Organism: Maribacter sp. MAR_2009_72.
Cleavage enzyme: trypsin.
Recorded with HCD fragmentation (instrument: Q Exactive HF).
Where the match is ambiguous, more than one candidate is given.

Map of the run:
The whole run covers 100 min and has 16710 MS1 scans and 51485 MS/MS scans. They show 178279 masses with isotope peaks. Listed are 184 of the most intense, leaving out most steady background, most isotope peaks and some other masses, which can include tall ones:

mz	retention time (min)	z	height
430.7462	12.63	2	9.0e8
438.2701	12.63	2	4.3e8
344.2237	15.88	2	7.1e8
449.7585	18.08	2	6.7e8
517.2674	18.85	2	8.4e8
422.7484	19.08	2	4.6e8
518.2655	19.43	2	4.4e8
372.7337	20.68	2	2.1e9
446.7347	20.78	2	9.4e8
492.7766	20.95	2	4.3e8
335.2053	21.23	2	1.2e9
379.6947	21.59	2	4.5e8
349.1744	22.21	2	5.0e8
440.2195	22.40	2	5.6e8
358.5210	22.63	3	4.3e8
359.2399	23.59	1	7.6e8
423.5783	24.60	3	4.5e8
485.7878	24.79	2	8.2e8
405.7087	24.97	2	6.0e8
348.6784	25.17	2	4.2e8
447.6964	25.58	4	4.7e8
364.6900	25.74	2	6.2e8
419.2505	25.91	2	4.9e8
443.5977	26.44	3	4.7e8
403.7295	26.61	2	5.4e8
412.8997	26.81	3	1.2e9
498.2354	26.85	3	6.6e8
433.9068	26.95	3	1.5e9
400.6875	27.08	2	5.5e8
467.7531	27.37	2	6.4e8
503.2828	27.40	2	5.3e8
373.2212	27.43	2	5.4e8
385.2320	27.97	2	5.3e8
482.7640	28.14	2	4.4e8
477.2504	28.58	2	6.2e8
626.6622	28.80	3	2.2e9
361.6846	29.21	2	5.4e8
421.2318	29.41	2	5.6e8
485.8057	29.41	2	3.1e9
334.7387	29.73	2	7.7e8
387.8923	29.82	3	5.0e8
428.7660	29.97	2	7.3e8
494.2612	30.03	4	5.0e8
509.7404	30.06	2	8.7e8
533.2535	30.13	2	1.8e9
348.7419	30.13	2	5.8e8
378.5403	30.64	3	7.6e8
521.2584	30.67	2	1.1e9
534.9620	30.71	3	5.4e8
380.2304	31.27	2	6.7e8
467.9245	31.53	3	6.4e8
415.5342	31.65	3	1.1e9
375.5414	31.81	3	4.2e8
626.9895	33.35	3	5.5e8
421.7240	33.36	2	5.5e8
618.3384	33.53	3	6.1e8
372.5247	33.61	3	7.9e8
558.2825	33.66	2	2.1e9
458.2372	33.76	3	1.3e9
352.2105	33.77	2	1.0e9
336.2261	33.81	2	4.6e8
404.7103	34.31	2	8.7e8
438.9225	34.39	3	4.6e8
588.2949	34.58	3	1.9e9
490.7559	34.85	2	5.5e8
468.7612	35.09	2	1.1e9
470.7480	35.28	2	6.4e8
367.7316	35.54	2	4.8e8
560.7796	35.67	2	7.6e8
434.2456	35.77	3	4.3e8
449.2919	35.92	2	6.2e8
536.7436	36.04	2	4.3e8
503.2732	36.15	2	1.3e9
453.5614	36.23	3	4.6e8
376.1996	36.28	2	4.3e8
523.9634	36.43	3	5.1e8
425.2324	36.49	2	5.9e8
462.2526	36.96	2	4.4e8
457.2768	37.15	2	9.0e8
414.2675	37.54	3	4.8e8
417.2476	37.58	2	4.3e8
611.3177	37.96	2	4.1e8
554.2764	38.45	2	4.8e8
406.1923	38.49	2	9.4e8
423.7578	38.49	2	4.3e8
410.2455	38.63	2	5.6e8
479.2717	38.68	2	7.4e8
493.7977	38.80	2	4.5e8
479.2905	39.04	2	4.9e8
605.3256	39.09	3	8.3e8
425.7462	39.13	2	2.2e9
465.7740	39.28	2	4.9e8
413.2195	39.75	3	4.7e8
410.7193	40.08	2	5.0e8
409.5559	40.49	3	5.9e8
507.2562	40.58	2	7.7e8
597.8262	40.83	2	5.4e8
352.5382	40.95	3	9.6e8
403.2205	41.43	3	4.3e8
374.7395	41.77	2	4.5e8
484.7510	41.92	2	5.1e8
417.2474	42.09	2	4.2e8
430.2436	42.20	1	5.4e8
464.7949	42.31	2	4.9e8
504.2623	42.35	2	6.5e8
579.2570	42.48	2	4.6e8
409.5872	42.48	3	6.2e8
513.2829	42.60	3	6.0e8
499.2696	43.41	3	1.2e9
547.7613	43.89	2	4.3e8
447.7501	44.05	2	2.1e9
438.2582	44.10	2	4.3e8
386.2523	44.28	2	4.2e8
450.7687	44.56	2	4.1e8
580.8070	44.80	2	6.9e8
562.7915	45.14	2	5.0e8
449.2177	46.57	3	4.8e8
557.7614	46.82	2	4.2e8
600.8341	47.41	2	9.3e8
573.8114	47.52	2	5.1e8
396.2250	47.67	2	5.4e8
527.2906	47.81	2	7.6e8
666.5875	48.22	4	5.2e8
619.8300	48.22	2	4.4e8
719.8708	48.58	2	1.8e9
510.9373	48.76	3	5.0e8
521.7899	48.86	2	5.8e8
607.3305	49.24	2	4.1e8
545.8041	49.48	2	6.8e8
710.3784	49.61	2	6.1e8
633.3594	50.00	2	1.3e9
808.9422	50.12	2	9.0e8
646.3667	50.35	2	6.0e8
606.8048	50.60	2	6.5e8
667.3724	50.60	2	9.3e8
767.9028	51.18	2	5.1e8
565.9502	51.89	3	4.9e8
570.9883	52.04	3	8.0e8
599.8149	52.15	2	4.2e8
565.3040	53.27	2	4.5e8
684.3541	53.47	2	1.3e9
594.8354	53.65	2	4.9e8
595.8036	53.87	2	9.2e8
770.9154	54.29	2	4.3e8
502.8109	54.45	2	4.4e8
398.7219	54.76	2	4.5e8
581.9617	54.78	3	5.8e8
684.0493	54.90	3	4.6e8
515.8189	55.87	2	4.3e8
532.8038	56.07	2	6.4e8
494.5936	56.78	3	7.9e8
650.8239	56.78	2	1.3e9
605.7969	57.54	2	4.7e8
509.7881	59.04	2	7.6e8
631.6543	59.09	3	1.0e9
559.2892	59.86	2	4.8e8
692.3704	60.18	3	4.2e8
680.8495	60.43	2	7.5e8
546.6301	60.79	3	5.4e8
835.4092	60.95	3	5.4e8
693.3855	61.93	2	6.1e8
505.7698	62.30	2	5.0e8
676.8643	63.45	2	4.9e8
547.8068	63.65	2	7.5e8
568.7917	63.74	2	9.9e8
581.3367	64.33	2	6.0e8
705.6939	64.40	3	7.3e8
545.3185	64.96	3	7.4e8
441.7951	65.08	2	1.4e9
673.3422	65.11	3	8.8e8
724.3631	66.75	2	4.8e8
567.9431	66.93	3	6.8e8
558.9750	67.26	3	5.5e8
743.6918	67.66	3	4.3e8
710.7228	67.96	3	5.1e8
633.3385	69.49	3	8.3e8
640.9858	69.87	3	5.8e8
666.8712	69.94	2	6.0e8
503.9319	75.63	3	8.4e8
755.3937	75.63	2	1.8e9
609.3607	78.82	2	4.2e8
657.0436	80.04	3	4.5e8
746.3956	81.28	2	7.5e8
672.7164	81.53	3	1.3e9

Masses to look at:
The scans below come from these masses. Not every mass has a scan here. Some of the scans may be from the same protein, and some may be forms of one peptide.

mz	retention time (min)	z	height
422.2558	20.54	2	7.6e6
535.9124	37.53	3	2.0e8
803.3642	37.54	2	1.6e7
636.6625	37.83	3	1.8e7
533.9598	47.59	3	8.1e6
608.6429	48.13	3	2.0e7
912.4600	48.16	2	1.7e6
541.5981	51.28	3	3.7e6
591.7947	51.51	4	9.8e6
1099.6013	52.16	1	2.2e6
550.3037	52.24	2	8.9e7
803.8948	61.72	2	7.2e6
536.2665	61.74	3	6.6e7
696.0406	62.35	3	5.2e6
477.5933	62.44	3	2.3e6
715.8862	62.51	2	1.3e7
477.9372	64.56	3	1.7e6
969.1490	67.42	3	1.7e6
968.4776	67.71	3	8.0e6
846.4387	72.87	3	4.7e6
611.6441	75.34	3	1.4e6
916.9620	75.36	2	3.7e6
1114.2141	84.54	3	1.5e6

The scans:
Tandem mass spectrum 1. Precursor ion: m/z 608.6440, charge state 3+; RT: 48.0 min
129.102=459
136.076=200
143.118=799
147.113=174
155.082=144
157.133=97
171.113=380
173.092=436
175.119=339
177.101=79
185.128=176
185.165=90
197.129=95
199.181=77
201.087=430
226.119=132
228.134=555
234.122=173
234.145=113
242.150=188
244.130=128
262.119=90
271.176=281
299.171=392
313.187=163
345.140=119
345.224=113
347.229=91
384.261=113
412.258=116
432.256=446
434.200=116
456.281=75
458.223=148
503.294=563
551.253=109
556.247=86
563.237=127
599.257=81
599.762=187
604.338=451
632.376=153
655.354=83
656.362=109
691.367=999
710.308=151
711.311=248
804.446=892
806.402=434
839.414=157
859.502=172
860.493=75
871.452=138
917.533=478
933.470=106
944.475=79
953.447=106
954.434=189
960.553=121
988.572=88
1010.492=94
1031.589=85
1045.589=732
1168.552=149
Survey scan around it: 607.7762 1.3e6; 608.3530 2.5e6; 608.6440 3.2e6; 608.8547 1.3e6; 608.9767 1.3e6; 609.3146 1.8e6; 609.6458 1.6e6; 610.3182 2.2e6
Labelled peaks: a2 173.092, y1 175.119, b2 201.087, y2-17 271.176, y3 345.224, y4 432.256, int. LDKV 456.281, y5 503.294, y6 604.338, b6 656.362, y7 691.367, y8 806.402, b9 871.452, y10 1010.492, y12 1168.552
Potential peptides:
1. AELDKVSAGFDSTASGLR (99%)

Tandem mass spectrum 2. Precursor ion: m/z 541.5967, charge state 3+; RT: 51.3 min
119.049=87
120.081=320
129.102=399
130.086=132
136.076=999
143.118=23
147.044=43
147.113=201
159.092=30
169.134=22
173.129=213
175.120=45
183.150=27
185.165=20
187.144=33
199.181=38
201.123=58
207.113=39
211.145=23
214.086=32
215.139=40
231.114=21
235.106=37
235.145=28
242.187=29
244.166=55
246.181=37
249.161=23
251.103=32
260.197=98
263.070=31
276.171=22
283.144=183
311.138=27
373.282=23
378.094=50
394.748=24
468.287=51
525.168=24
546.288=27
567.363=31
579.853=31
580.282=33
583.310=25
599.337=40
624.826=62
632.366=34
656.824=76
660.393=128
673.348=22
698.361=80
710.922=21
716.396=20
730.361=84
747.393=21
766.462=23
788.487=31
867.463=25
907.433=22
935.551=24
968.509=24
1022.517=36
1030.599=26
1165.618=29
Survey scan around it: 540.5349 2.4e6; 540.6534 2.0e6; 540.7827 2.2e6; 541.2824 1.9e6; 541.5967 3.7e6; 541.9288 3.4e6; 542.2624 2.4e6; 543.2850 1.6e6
Labelled peaks: Imm-F 120.081, y1-18 129.102, y1-17 130.086, Imm-Y 136.076, y1 147.113, y3^2+ 187.144, int. TI 215.139, y2-18 242.187, y2 260.197, int. M[+15.9949]D 263.070, int. FK 276.171, a2 283.144, b2 311.138, y3 373.282, int. M[+15.9949]DD 378.094, y7^2+ 394.748, y8^2+ 468.287, int. FM[+15.9949]DD 525.168, y10^2+ 583.310, y11-64^2+ 624.826, y11^2+ 656.824, y6 660.393, y12-64^2+ 698.361, y12^2+ 730.361, y7 788.487, y8 935.551, y10 1165.618
Potential peptides:
1. YFM[+15.9949]DDFKGETILK (99%)

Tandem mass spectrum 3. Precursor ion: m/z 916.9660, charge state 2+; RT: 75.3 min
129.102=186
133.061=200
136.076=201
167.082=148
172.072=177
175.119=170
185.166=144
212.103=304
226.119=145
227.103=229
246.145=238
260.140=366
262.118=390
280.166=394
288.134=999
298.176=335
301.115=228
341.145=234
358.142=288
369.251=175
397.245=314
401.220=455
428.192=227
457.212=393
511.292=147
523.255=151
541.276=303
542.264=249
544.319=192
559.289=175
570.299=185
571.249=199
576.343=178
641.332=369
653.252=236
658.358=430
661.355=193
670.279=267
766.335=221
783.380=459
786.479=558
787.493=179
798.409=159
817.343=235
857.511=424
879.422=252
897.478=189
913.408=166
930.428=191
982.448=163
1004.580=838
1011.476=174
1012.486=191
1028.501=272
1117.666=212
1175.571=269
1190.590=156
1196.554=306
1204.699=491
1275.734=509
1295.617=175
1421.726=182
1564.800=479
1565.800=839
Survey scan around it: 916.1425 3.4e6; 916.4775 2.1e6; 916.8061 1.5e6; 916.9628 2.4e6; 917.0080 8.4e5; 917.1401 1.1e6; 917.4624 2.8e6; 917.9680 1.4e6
Labelled peaks: y1 133.061, y2 246.145, b2 262.118, b4-18 428.192, b5-18 541.276, b5-17 542.264, b5 559.289, b6-17 641.332, b6 658.358, y9-17 1011.476, y9-17 isotope 1012.486, y9 1028.501, y10 1175.571
Potential peptides:
1. FNPSLVFPNETNNLLN (90%)
Further peaks fit a co-eluting peptide: GNISSVASIFAPIAGSITK [z=2] - b2 172.072, y9 857.511, y10 1004.580, y11 1117.666, y12 1204.699, y13 1275.734

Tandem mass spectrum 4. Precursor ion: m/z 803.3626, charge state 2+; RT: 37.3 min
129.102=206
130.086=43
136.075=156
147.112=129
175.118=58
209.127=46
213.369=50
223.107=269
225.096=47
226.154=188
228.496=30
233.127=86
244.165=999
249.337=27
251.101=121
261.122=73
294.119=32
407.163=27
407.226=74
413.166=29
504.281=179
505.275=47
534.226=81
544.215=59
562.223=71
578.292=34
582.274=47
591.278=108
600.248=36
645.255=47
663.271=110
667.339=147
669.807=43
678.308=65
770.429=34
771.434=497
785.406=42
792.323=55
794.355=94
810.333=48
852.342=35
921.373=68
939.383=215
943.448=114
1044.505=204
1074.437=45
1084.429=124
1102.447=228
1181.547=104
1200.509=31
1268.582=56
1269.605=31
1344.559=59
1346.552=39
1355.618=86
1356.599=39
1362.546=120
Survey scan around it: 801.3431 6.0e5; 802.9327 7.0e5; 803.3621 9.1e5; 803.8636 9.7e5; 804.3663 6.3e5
Labelled peaks: y1-18 129.102, y1-17 130.086, Imm-Y 136.075, y1 147.112, a2 223.107, int. SH 225.096, y2-18 226.154, int. YP-28 233.127, y2 244.165, b2 251.101, int. YP 261.122, b4-18 407.163, y3 407.226, y4 504.281, a5 534.226, b5-18 544.215, b5 562.223, y9-18^2+ 582.274, y9^2+ 591.278, b10^2+ 600.248, b6-18 645.255, b6 663.271, y5 667.339, y11-17^2+ 669.807, y11^2+ 678.308, b7-18 792.323, p-18^2+ 794.355, b7 810.333, b8-18 921.373, b8 939.383, y7 943.448, y8 1044.505, b9-18 1084.429, b9 1102.447, y9 1181.547, y10 1268.582, b11-18 1344.559, y11 1355.618, b11 1362.546
Potential peptides:
1. SYSSHTFEYPYPK (99%)

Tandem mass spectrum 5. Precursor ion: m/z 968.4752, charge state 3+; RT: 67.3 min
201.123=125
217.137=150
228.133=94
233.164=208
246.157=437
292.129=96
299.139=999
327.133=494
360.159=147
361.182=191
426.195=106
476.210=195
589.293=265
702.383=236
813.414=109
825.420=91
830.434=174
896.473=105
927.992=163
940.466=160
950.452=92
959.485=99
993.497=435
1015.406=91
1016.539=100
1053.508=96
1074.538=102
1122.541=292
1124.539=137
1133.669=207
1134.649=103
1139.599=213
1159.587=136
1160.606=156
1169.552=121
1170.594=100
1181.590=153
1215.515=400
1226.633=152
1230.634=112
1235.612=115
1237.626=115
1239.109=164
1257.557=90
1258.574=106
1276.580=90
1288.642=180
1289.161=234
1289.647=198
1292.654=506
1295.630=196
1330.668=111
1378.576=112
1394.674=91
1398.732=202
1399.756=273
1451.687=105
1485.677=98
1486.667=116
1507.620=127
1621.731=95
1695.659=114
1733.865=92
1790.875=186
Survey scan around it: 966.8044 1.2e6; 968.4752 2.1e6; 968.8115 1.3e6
Labelled peaks: int. SI 201.123, int. IN 228.133, y2 246.157, int. YQ 292.129, a2 299.139, b2 327.133, y3 361.182, b3 426.195, y4 476.210, y5 589.293, y6 702.383, y7-17 813.414, y7 830.434, y8 993.497, y9 1122.541, b10 1169.552, y22^2+ 1181.590, y10 1235.612, y23^2+ 1239.109, y24^2+ 1288.642, y11 1292.654, y16 1733.865, y17 1790.875
Potential peptides:
1. YYVDTDINKGPGSSIGLEYQILDDAR with an M+1 precursor (99%)

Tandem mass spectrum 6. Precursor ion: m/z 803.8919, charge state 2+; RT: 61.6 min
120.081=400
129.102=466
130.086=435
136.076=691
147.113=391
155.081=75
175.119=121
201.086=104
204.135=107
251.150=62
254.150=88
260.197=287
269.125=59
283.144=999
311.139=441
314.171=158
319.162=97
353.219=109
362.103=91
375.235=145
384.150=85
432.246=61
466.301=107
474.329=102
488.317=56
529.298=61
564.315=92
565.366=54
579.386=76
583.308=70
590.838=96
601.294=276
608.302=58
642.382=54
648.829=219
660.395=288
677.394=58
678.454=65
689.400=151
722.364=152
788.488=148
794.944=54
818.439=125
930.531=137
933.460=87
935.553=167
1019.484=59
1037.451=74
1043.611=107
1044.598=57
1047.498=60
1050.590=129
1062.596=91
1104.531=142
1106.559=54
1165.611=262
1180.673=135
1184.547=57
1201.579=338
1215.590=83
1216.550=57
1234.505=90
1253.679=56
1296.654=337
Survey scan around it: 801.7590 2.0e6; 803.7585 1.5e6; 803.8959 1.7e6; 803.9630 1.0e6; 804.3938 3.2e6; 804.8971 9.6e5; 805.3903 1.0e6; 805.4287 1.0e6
Compared with scan 2, the neutral mass is about 16.00 Da lighter. The peaks in common include scan 2's b2, y1, y2, y6, y7, y8, y10 and y10^2+. Moved by the same mass, divided by the ion's charge: scan 2's y11^2+ to 648.829, y12^2+ to 722.364.
Labelled peaks: Imm-F 120.081, y1-18 129.102, y1-17 130.086, Imm-Y 136.076, y1 147.113, y2 260.197, a2 283.144, b2 311.139, int. MDD 362.103, y4 474.329, y10^2+ 583.308, y6-18 642.382, y11^2+ 648.829, y6 660.395, y12^2+ 722.364, y7 788.488, y8 935.553, y9 1050.590, y10 1165.611, b10 1234.505, y11 1296.654
Potential peptides:
1. YFMDDFKGETILK (99%)
Further peaks fit a co-eluting peptide: EALIHISNLALIDGK [z=2] - b2 201.086, y2 204.135, b3 314.171, y3 319.162, y4 432.246, b5 564.315, b6 677.394, y9 930.531, y10 1043.611, b10 1062.596, y11 1180.673

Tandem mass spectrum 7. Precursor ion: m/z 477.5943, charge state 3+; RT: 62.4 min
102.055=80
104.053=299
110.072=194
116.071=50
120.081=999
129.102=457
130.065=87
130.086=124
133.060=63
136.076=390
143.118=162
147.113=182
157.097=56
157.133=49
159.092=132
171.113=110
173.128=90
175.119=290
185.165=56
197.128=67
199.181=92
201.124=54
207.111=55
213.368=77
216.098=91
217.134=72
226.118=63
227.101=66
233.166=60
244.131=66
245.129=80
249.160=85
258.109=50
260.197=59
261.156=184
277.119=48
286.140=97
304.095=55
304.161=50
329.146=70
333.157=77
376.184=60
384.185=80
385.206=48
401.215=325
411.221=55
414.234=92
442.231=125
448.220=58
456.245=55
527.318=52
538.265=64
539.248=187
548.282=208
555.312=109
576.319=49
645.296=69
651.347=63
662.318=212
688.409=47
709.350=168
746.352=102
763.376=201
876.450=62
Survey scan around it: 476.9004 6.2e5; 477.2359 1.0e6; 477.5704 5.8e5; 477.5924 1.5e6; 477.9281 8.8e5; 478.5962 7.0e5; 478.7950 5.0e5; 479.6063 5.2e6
Labelled peaks: Imm-E 102.055, Imm-F 120.081, a2 143.118, b2 171.113, y1 175.119, int. DGI 286.140, y2 304.161, int. GVDG 329.146, y3-17 384.185, b4 385.206, y3 401.215, a5 414.234, b5 442.231, a6 527.318, y4 548.282, b6 555.312, y5-17 645.296, y5 662.318, y6-17 746.352, y6 763.376, y7 876.450
Potential peptides:
1. IGVDGIITNFPER (99%)

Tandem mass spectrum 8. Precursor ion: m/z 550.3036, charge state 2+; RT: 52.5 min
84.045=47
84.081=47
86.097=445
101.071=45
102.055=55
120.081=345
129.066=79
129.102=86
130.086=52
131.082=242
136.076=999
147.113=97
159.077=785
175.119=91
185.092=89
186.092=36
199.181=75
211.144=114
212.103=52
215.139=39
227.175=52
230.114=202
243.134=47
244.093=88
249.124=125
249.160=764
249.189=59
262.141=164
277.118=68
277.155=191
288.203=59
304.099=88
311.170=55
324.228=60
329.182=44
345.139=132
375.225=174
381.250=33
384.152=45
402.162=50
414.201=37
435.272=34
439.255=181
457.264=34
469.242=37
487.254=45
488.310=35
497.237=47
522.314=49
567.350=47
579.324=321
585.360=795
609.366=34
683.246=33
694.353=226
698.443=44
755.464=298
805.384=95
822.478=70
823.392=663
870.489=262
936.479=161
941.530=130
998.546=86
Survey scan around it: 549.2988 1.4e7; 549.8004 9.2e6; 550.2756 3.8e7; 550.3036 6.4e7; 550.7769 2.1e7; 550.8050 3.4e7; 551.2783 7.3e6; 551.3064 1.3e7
Labelled peaks: Imm-K-17 84.081, Imm-L/I 86.097, int. GA-28 101.071, int. GA 129.066, y1-18 129.102, y1-17 130.086, a2 131.082, y1 147.113, b2 159.077, int. LL-28 199.181, int. LP 211.144, b3-18 212.103, int. LL 227.175, b3 230.114, int. GAD 244.093, y2 262.141, int. LPL 324.228, b4 345.139, y3 375.225, int. GLPL 381.250, b5-18 384.152, b5 402.162, int. PLLD 439.255, y4 488.310, b6-18 497.237, y5-18 567.350, y5 585.360, y6 698.443, y7 755.464, y8 870.489, y9 941.530, y10 998.546
Potential peptides:
1. TGADGLPLLDK (99%)

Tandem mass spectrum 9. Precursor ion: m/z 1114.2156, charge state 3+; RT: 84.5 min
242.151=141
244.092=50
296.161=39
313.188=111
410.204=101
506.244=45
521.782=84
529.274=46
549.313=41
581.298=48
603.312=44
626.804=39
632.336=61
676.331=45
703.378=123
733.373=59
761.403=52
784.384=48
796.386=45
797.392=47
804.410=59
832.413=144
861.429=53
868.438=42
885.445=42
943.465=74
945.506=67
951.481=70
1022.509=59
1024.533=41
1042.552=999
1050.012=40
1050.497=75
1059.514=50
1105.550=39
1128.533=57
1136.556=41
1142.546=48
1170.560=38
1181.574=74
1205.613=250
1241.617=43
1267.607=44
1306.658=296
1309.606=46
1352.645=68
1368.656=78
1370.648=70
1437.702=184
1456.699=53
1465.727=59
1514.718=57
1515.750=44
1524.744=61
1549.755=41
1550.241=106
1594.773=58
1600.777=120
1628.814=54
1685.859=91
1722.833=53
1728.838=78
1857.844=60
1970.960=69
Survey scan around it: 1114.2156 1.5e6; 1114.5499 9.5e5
Labelled peaks: b2 242.151, int. QD 244.092, b3-17 296.161, b3 313.188, b4-18 410.204, y9^2+ 521.782, b6-17 581.298, y10^2+ 603.312, b12-18^2+ 626.804, y5 632.336, b13-18^2+ 676.331, y6 703.378, b14-17^2+ 733.373, b8-18 796.386, b15-18^2+ 797.392, y7 832.413, b16-18^2+ 861.429, b9 885.445, b17-17^2+ 943.465, y8 945.506, y9-18 1024.533, y9 1042.552, b19-17^2+ 1059.514, y10 1205.613, y11 1306.658, b13-17 1352.645, y12 1437.702, y25^2+ 1456.699, b14-17 1465.727, y27^2+ 1549.755, b15-17 1594.773, y13 1600.777, b16-17 1722.833, y14 1728.838, y15 1857.844, y16 1970.960
Potential peptides:
1. QLAN[+0.9840]GITDAFTHVLEQYMTYPIEATLQDR with an M+1 precursor (90%)

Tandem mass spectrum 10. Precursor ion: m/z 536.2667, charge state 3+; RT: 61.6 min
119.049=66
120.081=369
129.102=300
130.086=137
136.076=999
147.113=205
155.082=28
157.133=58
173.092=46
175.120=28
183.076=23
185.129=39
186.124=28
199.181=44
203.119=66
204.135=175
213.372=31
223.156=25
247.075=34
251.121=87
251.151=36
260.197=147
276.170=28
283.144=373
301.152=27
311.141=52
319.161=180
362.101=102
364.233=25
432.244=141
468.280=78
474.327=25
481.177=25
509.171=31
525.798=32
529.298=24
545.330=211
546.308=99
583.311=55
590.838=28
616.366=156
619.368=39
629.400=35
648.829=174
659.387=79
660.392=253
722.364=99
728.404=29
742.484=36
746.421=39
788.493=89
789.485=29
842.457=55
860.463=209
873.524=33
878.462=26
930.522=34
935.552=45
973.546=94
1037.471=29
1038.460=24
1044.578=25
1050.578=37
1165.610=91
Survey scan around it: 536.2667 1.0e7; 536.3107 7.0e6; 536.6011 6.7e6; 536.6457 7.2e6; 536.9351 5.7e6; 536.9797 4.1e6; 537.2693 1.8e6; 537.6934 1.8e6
The same neutral mass as scan 6, in a different charge state and at about the same time. Recurring here: scan 6's y6, y7, y8, y9, y10, y10^2+, y11^2+ and y12^2+.
Labelled peaks: Imm-F 120.081, y1-18 129.102, y1-17 130.086, Imm-Y 136.076, y1 147.113, int. KG 186.124, int. MD 247.075, y2 260.197, int. FK 276.170, a2 283.144, b2 311.141, int. MDD 362.101, y8^2+ 468.280, y4 474.327, int. FMDD 509.171, y9^2+ 525.798, y10^2+ 583.311, y11^2+ 648.829, y6 660.392, y12^2+ 722.364, y7 788.493, y8 935.552, y9 1050.578, y10 1165.610
Potential peptides:
1. YFMDDFKGETILK (99%)
Further peaks fit a co-eluting peptide: EALIHISNLALIDGK [z=3] - y2 204.135, y3 319.161, y4 432.244, y5 545.330, y6 616.366, y9 930.522

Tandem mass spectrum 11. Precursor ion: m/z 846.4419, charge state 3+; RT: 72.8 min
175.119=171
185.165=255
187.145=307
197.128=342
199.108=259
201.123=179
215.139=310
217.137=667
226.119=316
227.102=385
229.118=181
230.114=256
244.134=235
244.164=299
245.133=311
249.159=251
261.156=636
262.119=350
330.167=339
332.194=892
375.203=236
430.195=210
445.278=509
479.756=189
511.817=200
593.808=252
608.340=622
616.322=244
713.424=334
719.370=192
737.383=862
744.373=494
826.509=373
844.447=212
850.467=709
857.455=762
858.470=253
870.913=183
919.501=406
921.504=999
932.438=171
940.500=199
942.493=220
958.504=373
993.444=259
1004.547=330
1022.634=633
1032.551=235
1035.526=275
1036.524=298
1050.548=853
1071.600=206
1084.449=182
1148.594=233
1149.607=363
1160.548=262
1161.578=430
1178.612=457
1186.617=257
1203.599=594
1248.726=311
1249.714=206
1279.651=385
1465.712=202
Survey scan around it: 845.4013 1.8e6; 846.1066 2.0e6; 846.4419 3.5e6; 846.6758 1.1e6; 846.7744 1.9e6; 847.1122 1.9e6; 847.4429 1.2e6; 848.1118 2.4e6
Labelled peaks: int. IT-28 187.145, int. IT-18 197.128, int. LD-28 201.123, int. IT 215.139, a2 217.137, int. LD 229.118, int. TQ 230.114, b2 245.133, y2 261.156, int. TLD 330.167, y3 332.194, int. ATQE 430.195, y4 445.278, b8^2+ 479.756, b10^2+ 593.808, y5 608.340, y6-18 719.370, y6 737.383, b6 744.373, y7 850.467, b7 857.455, y8 921.504, b8-18 940.500, b8 958.504, y9 1050.548, b9 1071.600, y10-17 1161.578, y10 1178.612, b10 1186.617, y11 1279.651, y13 1465.712
Potential peptides:
1. MLDKQQITLDATQEAIEYLANK with an M+1 precursor (99%)

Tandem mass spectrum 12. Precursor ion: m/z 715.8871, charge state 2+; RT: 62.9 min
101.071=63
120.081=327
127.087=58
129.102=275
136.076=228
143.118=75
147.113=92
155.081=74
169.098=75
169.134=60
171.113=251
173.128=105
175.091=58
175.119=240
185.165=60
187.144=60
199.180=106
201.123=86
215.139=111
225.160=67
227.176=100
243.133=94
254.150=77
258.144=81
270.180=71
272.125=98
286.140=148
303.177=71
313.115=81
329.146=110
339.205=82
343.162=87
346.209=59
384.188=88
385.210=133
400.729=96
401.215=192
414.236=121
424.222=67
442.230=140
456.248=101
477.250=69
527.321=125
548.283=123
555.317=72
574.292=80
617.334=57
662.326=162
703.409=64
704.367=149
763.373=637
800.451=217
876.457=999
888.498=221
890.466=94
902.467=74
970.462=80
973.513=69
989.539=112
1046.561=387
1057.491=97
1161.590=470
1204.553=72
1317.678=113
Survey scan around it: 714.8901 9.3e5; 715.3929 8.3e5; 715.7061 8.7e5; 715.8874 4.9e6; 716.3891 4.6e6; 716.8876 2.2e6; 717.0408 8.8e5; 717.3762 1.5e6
The same neutral mass as scan 7, at another charge and at about the same time. Recurring here: that scan's b5, b6, y1, y3, y4, y5, y6 and y7.
Labelled peaks: Imm-F 120.081, a2 143.118, b2 171.113, y1 175.119, int. IT-28 187.144, int. II-28 199.180, int. IT 215.139, int. II 227.176, b3 270.180, int. GVD 272.125, int. DGI 286.140, int. GVDG 329.146, y3-17 384.188, b4 385.210, y3 401.215, a5 414.236, b5-18 424.222, b5 442.230, a6 527.321, y4 548.283, b6 555.317, y5 662.326, y6 763.373, y7 876.457, y8 989.539, y9 1046.561, y10 1161.590, y12 1317.678
Potential peptides:
1. IGVDGIITNFPER (99%)

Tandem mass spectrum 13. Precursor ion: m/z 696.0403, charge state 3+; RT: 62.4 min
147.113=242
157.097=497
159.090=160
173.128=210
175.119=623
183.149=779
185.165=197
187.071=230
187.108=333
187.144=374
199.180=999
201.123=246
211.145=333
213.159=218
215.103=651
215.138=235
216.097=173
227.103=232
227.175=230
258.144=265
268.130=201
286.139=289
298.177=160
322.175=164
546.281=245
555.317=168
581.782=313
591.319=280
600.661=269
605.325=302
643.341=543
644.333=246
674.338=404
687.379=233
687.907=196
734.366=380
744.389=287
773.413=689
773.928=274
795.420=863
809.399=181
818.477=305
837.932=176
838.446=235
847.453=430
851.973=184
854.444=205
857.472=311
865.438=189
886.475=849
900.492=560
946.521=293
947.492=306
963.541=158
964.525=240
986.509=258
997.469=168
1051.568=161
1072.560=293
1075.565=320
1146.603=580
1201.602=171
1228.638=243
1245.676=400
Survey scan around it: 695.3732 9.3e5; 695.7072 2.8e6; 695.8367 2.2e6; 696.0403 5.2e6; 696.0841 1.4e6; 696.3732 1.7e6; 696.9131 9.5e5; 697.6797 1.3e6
Labelled peaks: y1 147.113, b2 157.097, a3 258.144, b3-18 268.130, b3 286.139, int. PIS 298.177, int. PISSGI 555.317, y17^3+ 600.661, y5 605.325, y6 734.366, y15^2+ 795.420, y7 847.453, y16^2+ 851.973, y17^2+ 900.492, y8 946.521, y9 1075.565, y10 1146.603, y11-17 1228.638, y11 1245.676
Potential peptides:
1. VGEPISSGIVAEVLESKNEK with an M+1 precursor (99%)

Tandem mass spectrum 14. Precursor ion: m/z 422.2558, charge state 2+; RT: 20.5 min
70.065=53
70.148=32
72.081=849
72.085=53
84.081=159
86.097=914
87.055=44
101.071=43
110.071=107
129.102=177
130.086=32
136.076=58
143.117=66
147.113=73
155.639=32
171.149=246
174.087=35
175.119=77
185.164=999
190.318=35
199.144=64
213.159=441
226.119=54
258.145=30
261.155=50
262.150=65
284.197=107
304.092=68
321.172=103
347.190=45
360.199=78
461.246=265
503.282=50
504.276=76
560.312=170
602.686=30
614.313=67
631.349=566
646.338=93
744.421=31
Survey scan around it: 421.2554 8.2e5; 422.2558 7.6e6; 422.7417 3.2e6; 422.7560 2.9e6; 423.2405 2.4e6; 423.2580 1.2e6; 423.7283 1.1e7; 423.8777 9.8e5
Labelled peaks: Imm-V 72.081, Imm-L/I 86.097, Imm-Q 101.071, y1 175.119, a2 185.164, b2 213.159, int. VTG 258.145, b3 284.197, y3 360.199, y4 461.246, y5 560.312, y6 631.349
Potential peptides:
1. LVAVTGQR (80%)

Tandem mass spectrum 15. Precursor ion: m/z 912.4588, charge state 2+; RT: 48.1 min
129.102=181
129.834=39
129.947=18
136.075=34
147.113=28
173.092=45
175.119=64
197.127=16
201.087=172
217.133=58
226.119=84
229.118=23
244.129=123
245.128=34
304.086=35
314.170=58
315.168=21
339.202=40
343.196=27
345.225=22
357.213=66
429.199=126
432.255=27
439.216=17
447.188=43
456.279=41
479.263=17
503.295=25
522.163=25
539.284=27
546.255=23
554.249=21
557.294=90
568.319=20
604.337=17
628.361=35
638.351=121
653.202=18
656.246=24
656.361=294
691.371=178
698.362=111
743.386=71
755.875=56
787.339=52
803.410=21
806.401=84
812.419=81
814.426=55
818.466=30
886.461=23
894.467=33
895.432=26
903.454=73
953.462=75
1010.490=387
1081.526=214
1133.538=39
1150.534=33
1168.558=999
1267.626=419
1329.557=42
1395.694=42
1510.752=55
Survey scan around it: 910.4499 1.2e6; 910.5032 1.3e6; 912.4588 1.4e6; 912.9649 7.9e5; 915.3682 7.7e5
The same neutral mass as scan 1, in a different charge state and at about the same time. The peaks in common include that scan's y3, y4, y5, y6, y7, y8, y10 and y12.
Labelled peaks: a2 173.092, y1 175.119, b2 201.087, int. LD 229.118, int. DK 244.129, b3 314.170, int. VSAG 315.168, int. DKV 343.196, y3 345.225, int. LDK 357.213, b4 429.199, y4 432.255, int. LDKV 456.279, y5 503.295, b5-18 539.284, b5 557.294, y6 604.337, a6 628.361, b6-18 638.351, b6 656.361, y7 691.371, y14^2+ 698.362, b7 743.386, y15^2+ 755.875, y16-18^2+ 803.410, y8 806.401, y16^2+ 812.419, b8 814.426, p-18^2+ 903.454, y9 953.462, y10 1010.490, y11 1081.526, b11 1133.538, y12-18 1150.534, y12 1168.558, y13 1267.626, y15 1510.752
Potential peptides:
1. AELDKVSAGFDSTASGLR (99%)

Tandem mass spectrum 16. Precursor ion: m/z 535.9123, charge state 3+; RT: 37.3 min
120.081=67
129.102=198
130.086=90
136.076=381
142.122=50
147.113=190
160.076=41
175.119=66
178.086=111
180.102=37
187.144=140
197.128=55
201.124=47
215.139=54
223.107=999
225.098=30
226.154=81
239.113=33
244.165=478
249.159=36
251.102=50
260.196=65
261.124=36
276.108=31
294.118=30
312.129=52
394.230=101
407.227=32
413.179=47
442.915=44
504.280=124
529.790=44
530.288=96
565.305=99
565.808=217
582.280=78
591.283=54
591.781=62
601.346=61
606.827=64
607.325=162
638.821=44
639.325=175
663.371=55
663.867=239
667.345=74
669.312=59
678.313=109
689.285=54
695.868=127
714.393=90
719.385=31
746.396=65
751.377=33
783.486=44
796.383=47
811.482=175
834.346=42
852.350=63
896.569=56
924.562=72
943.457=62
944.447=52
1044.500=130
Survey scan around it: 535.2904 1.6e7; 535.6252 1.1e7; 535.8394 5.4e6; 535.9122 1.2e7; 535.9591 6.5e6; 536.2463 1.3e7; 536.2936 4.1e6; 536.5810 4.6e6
Same neutral mass as scan 4, in a different charge state and at about the same time. The peaks in common include that scan's y2, y3, y4, y5, y7, y8, y9^2+ and y11^2+.
Labelled peaks: Imm-F 120.081, y1-18 129.102, y1-17 130.086, Imm-Y 136.076, y1 147.113, a2 223.107, int. SH 225.098, y2-18 226.154, int. HT 239.113, y2 244.165, b2 251.102, int. YP 261.124, int. SSH-18 294.118, int. SSH 312.129, y3 407.227, int. SSHT 413.179, y4 504.280, y9-18^2+ 582.280, y9^2+ 591.283, y9^2+ isotope 591.781, y5 667.345, y11-18^2+ 669.312, y11^2+ 678.313, y6 796.383, y7 943.457, y8 1044.500
Potential peptides:
1. SYSSHTFEYPYPK (99%)

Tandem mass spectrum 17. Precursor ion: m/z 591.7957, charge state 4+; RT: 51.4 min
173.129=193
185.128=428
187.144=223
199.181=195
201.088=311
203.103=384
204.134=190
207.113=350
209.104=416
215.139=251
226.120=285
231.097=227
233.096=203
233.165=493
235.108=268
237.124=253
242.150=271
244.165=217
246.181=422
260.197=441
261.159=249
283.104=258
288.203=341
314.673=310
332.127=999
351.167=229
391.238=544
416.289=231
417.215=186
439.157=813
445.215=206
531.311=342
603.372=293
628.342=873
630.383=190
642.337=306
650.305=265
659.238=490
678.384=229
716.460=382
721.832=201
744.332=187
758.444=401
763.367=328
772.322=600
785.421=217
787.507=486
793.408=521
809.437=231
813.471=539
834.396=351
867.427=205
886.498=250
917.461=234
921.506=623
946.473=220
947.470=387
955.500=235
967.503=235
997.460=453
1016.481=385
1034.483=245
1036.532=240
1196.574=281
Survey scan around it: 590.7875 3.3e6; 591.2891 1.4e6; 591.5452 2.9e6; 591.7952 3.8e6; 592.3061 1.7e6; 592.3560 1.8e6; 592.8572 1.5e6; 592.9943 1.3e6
Labelled peaks: y3^2+ 173.129, b2 209.104, y2 246.181, y4 416.289, y11^3+ 417.215, b4 439.157, y5 531.311, y17^3+ 642.337, b6 659.238, y6 678.384, b13^2+ 721.832, a7 744.332, b7 772.322, y7 793.408, b15-18^2+ 834.396, y8 921.506, y9 1036.532
Potential peptides:
1. HADDYGIKVDNVDKDFDAVVK with an M+1 precursor (99%)

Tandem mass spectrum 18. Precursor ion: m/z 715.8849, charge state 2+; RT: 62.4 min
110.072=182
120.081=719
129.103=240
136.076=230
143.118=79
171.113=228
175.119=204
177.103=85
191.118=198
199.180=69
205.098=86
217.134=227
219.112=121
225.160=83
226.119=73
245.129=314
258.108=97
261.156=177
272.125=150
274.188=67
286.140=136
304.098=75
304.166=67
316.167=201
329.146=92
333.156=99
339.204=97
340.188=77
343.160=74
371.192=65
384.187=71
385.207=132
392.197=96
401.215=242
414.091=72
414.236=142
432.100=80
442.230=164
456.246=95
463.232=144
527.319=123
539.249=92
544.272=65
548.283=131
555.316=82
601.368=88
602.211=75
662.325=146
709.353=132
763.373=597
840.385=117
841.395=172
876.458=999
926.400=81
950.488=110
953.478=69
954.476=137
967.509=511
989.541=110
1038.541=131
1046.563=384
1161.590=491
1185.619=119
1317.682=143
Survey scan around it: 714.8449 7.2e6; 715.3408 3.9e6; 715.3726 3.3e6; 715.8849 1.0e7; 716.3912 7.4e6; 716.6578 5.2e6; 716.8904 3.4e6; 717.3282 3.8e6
Same precursor as scan 12. The peaks in common include that scan's y4, y5, y6, y7, y8, y9, y10 and y12.
Labelled peaks: Imm-F 120.081, a2 143.118, b2 171.113, y1 175.119, int. FP-28 217.134, int. FP 245.129, int. GVD 272.125, int. DGI 286.140, int. GVDG 329.146, y3-17 384.187, b4 385.207, y3 401.215, a5 414.236, b5 442.230, a6 527.319, y4 548.283, b6 555.316, y5 662.325, y6 763.373, y7 876.458, y8 989.541, y9 1046.563, y10 1161.590, y12 1317.682
Potential peptides:
1. IGVDGIITNFPER (99%)

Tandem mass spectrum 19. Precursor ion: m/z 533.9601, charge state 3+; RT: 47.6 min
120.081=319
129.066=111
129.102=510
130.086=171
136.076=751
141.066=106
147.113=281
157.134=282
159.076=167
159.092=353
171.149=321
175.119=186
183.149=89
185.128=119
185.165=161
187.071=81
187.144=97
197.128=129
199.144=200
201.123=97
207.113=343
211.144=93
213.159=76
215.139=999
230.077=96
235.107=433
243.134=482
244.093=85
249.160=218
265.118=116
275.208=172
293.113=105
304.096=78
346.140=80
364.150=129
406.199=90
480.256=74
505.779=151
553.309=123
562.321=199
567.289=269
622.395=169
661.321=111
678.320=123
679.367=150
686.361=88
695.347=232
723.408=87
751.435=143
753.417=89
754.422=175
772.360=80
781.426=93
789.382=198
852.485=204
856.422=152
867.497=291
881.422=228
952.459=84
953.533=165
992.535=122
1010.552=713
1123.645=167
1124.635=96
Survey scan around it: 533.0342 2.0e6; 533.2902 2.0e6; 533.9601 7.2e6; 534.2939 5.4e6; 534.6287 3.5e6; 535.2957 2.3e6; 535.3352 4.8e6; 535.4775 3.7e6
Labelled peaks: Imm-F 120.081, y1-18 129.102, y1-17 130.086, Imm-Y 136.076, int. GT-18 141.066, y1 147.113, int. AI-28 157.134, int. GT 159.076, int. AI 185.128, int. YA-28 207.113, a2 215.139, int. YA 235.107, b2 243.134, int. EY-28 265.118, y2 275.208, int. EY 293.113, int. EYA-18 346.140, int. EYA 364.150, b3 406.199, y9^2+ 505.779, y10^2+ 562.321, y5 622.395, y12^2+ 679.367, y6 751.435, y7 852.485, y8 953.533, y9-18 992.535, y9 1010.552, y10 1123.645
Potential peptides:
1. LEYAIGTTESFIKK (99%)

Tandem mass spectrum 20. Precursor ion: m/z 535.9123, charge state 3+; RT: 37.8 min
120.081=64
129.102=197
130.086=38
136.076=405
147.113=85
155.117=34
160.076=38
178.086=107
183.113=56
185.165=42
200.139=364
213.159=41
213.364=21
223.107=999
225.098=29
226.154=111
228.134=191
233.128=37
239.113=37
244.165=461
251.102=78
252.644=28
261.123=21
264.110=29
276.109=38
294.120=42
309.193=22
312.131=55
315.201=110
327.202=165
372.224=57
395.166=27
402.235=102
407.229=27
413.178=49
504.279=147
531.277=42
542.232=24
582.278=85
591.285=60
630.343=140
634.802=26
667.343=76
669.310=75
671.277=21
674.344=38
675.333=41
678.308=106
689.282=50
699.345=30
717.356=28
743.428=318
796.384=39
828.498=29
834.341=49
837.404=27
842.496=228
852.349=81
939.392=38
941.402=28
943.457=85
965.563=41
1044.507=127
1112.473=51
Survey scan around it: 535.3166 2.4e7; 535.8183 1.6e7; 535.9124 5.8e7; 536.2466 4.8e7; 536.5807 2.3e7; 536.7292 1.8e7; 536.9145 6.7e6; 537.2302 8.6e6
Same precursor as scan 16. Recurring here: that scan's y3, y4, y5, y6, y7, y8, y9^2+ and y11^2+.
Labelled peaks: Imm-F 120.081, y1-18 129.102, y1-17 130.086, Imm-Y 136.076, y1 147.113, a2 223.107, int. SH 225.098, y2-18 226.154, int. YP-28 233.128, int. HT 239.113, y2 244.165, b2 251.102, y4^2+ 252.644, int. YP 261.123, int. SSH-18 294.120, int. SSH 312.131, y3 407.229, int. SSHT 413.178, y4 504.279, y9-18^2+ 582.278, y9^2+ 591.285, y10^2+ 634.802, y5 667.343, y11-18^2+ 669.310, y11^2+ 678.308, y6 796.384, b8 939.392, y7 943.457, y8 1044.507
Potential peptides:
1. SYSSHTFEYPYPK (99%)

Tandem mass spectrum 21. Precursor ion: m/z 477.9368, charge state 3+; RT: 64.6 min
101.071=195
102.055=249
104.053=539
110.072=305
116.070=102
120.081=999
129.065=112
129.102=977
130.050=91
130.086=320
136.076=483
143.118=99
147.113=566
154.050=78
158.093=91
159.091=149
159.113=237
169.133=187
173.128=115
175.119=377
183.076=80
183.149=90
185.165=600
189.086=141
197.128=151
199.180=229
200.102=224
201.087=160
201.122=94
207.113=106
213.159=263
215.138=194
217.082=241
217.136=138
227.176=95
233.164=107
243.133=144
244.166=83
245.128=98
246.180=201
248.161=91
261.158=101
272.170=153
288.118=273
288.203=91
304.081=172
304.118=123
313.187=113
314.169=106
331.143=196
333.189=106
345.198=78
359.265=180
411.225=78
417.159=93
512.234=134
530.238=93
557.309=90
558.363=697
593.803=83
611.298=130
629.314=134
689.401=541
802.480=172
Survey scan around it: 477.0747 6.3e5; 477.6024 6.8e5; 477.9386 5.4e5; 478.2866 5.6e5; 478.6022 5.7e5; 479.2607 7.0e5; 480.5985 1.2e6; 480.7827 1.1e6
Labelled peaks: Imm-Q 101.071, Imm-E 102.055, Imm-M 104.053, y1-18 129.102, y1-17 130.086, y1 147.113, a2 185.165, b2 213.159, y4^2+ 244.166, y2 246.180, int. SEA 288.118, int. AQI 313.187, int. AEL 314.169, int. MAQ 331.143, y3 359.265, b4-18 411.225, int. SEAE 417.159, y5 558.363, b6-18 611.298, b6 629.314, y6 689.401, y7 802.480
Potential peptides:
1. LVSEAELMAQIVK with an M+1 precursor (99%)

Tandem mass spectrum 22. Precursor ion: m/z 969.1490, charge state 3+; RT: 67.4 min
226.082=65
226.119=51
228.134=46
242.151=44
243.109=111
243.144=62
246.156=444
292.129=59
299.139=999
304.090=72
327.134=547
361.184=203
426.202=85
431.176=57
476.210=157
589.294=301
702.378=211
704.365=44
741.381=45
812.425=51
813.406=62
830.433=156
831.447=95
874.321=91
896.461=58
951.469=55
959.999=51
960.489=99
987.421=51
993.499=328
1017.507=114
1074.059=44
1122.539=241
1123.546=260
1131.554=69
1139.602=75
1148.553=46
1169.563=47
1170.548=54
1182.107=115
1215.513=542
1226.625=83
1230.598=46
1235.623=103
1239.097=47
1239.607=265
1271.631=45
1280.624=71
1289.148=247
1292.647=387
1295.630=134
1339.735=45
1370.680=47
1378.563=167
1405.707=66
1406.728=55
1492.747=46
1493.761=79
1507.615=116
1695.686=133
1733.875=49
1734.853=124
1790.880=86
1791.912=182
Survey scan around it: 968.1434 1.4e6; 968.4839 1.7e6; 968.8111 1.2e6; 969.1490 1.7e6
Labelled peaks: int. QI 242.151, y2 246.156, int. YQ 292.129, a2 299.139, b2 327.134, y3 361.184, b3 426.202, int. VDTD 431.176, y4 476.210, y5 589.294, y6 702.378, y7-18 812.425, y7-17 813.406, y7 830.433, y18-17^2+ 951.469, y18^2+ 959.999, y8 993.499, y19^2+ 1017.507, y20^2+ 1074.059, y9 1122.539, y9 isotope 1123.546, y21^2+ 1131.554, b10 1170.548, y22^2+ 1182.107, y23-18^2+ 1230.598, y10 1235.623, y23^2+ 1239.607, y24-17^2+ 1280.624, y24^2+ 1289.148, y11 1292.647, y25^2+ 1370.680, y12 1405.707, y13 1492.747, y13 isotope 1493.761, y16 1733.875, y17 1790.880
Potential peptides:
1. YYVDTDIN[+0.9840]KGPGSSIGLEYQILDDAR with an M+2 precursor (90%)

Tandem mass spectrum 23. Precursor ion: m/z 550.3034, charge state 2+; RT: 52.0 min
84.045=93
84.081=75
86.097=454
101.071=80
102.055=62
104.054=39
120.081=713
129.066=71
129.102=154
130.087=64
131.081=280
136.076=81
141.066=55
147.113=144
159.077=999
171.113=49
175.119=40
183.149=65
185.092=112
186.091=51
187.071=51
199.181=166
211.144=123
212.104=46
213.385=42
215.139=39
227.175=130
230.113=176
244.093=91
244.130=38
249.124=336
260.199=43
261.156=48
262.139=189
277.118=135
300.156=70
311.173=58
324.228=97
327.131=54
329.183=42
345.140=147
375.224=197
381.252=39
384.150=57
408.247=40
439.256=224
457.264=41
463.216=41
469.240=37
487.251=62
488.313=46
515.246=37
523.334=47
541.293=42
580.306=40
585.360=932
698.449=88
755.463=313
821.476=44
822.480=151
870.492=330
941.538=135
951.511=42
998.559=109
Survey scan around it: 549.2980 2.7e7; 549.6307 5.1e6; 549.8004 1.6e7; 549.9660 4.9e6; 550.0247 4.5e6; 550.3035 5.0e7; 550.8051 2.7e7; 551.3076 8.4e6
Same precursor as scan 8. Recurring here: scan 8's y3, y4, y5, y6, y7, y8, y9 and y10.
Labelled peaks: Imm-K-17 84.081, Imm-L/I 86.097, int. GA-28 101.071, int. GA 129.066, y1-18 129.102, y1-17 130.087, a2 131.081, b2-18 141.066, y1 147.113, b2 159.077, int. GL 171.113, int. LP-28 183.149, int. AD 187.071, int. LL-28 199.181, int. LP 211.144, b3-18 212.104, int. LL 227.175, b3 230.113, int. GAD 244.093, y2-18 244.130, y2 262.139, int. LPL 324.228, b4-18 327.131, b4 345.140, y3 375.224, int. GLPL 381.252, b5-18 384.150, int. PLLD 439.256, a6 487.251, y4 488.313, b6 515.246, p-18^2+ 541.293, y5 585.360, y6 698.449, y7 755.463, y8 870.492, y9 941.538, y10 998.559
Potential peptides:
1. TGADGLPLLDK (99%)

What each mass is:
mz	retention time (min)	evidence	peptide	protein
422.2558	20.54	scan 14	LVAVTGQR (uncertain)	-
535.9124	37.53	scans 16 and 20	SYSSHTFEYPYPK	-
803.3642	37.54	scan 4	SYSSHTFEYPYPK	-
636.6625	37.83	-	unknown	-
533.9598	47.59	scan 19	LEYAIGTTESFIKK	-
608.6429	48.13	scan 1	AELDKVSAGFDSTASGLR	-
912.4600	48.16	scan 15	AELDKVSAGFDSTASGLR	-
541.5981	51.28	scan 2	YFM[+15.9949]DDFKGETILK	-
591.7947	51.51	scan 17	HADDYGIKVDNVDKDFDAVVK with an M+1 precursor	-
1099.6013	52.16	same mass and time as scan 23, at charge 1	TGADGLPLLDK	-
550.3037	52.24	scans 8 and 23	TGADGLPLLDK	-
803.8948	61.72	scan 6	YFMDDFKGETILK	-
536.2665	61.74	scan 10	YFMDDFKGETILK	-
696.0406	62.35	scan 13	VGEPISSGIVAEVLESKNEK with an M+1 precursor	-
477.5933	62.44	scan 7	IGVDGIITNFPER	-
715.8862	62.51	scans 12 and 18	IGVDGIITNFPER	-
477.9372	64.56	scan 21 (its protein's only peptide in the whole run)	LVSEAELMAQIVK with an M+1 precursor	lpxC (rests on one peptide)
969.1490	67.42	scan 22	YYVDTDIN[+0.9840]KGPGSSIGLEYQILDDAR with an M+2 precursor	-
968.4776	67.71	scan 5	YYVDTDINKGPGSSIGLEYQILDDAR with an M+1 precursor	-
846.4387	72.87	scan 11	MLDKQQITLDATQEAIEYLANK with an M+1 precursor	-
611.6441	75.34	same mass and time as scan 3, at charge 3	FNPSLVFPNETNNLLN	-
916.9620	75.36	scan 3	FNPSLVFPNETNNLLN	-
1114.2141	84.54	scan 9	QLAN[+0.9840]GITDAFTHVLEQYMTYPIEATLQDR with an M+1 precursor	-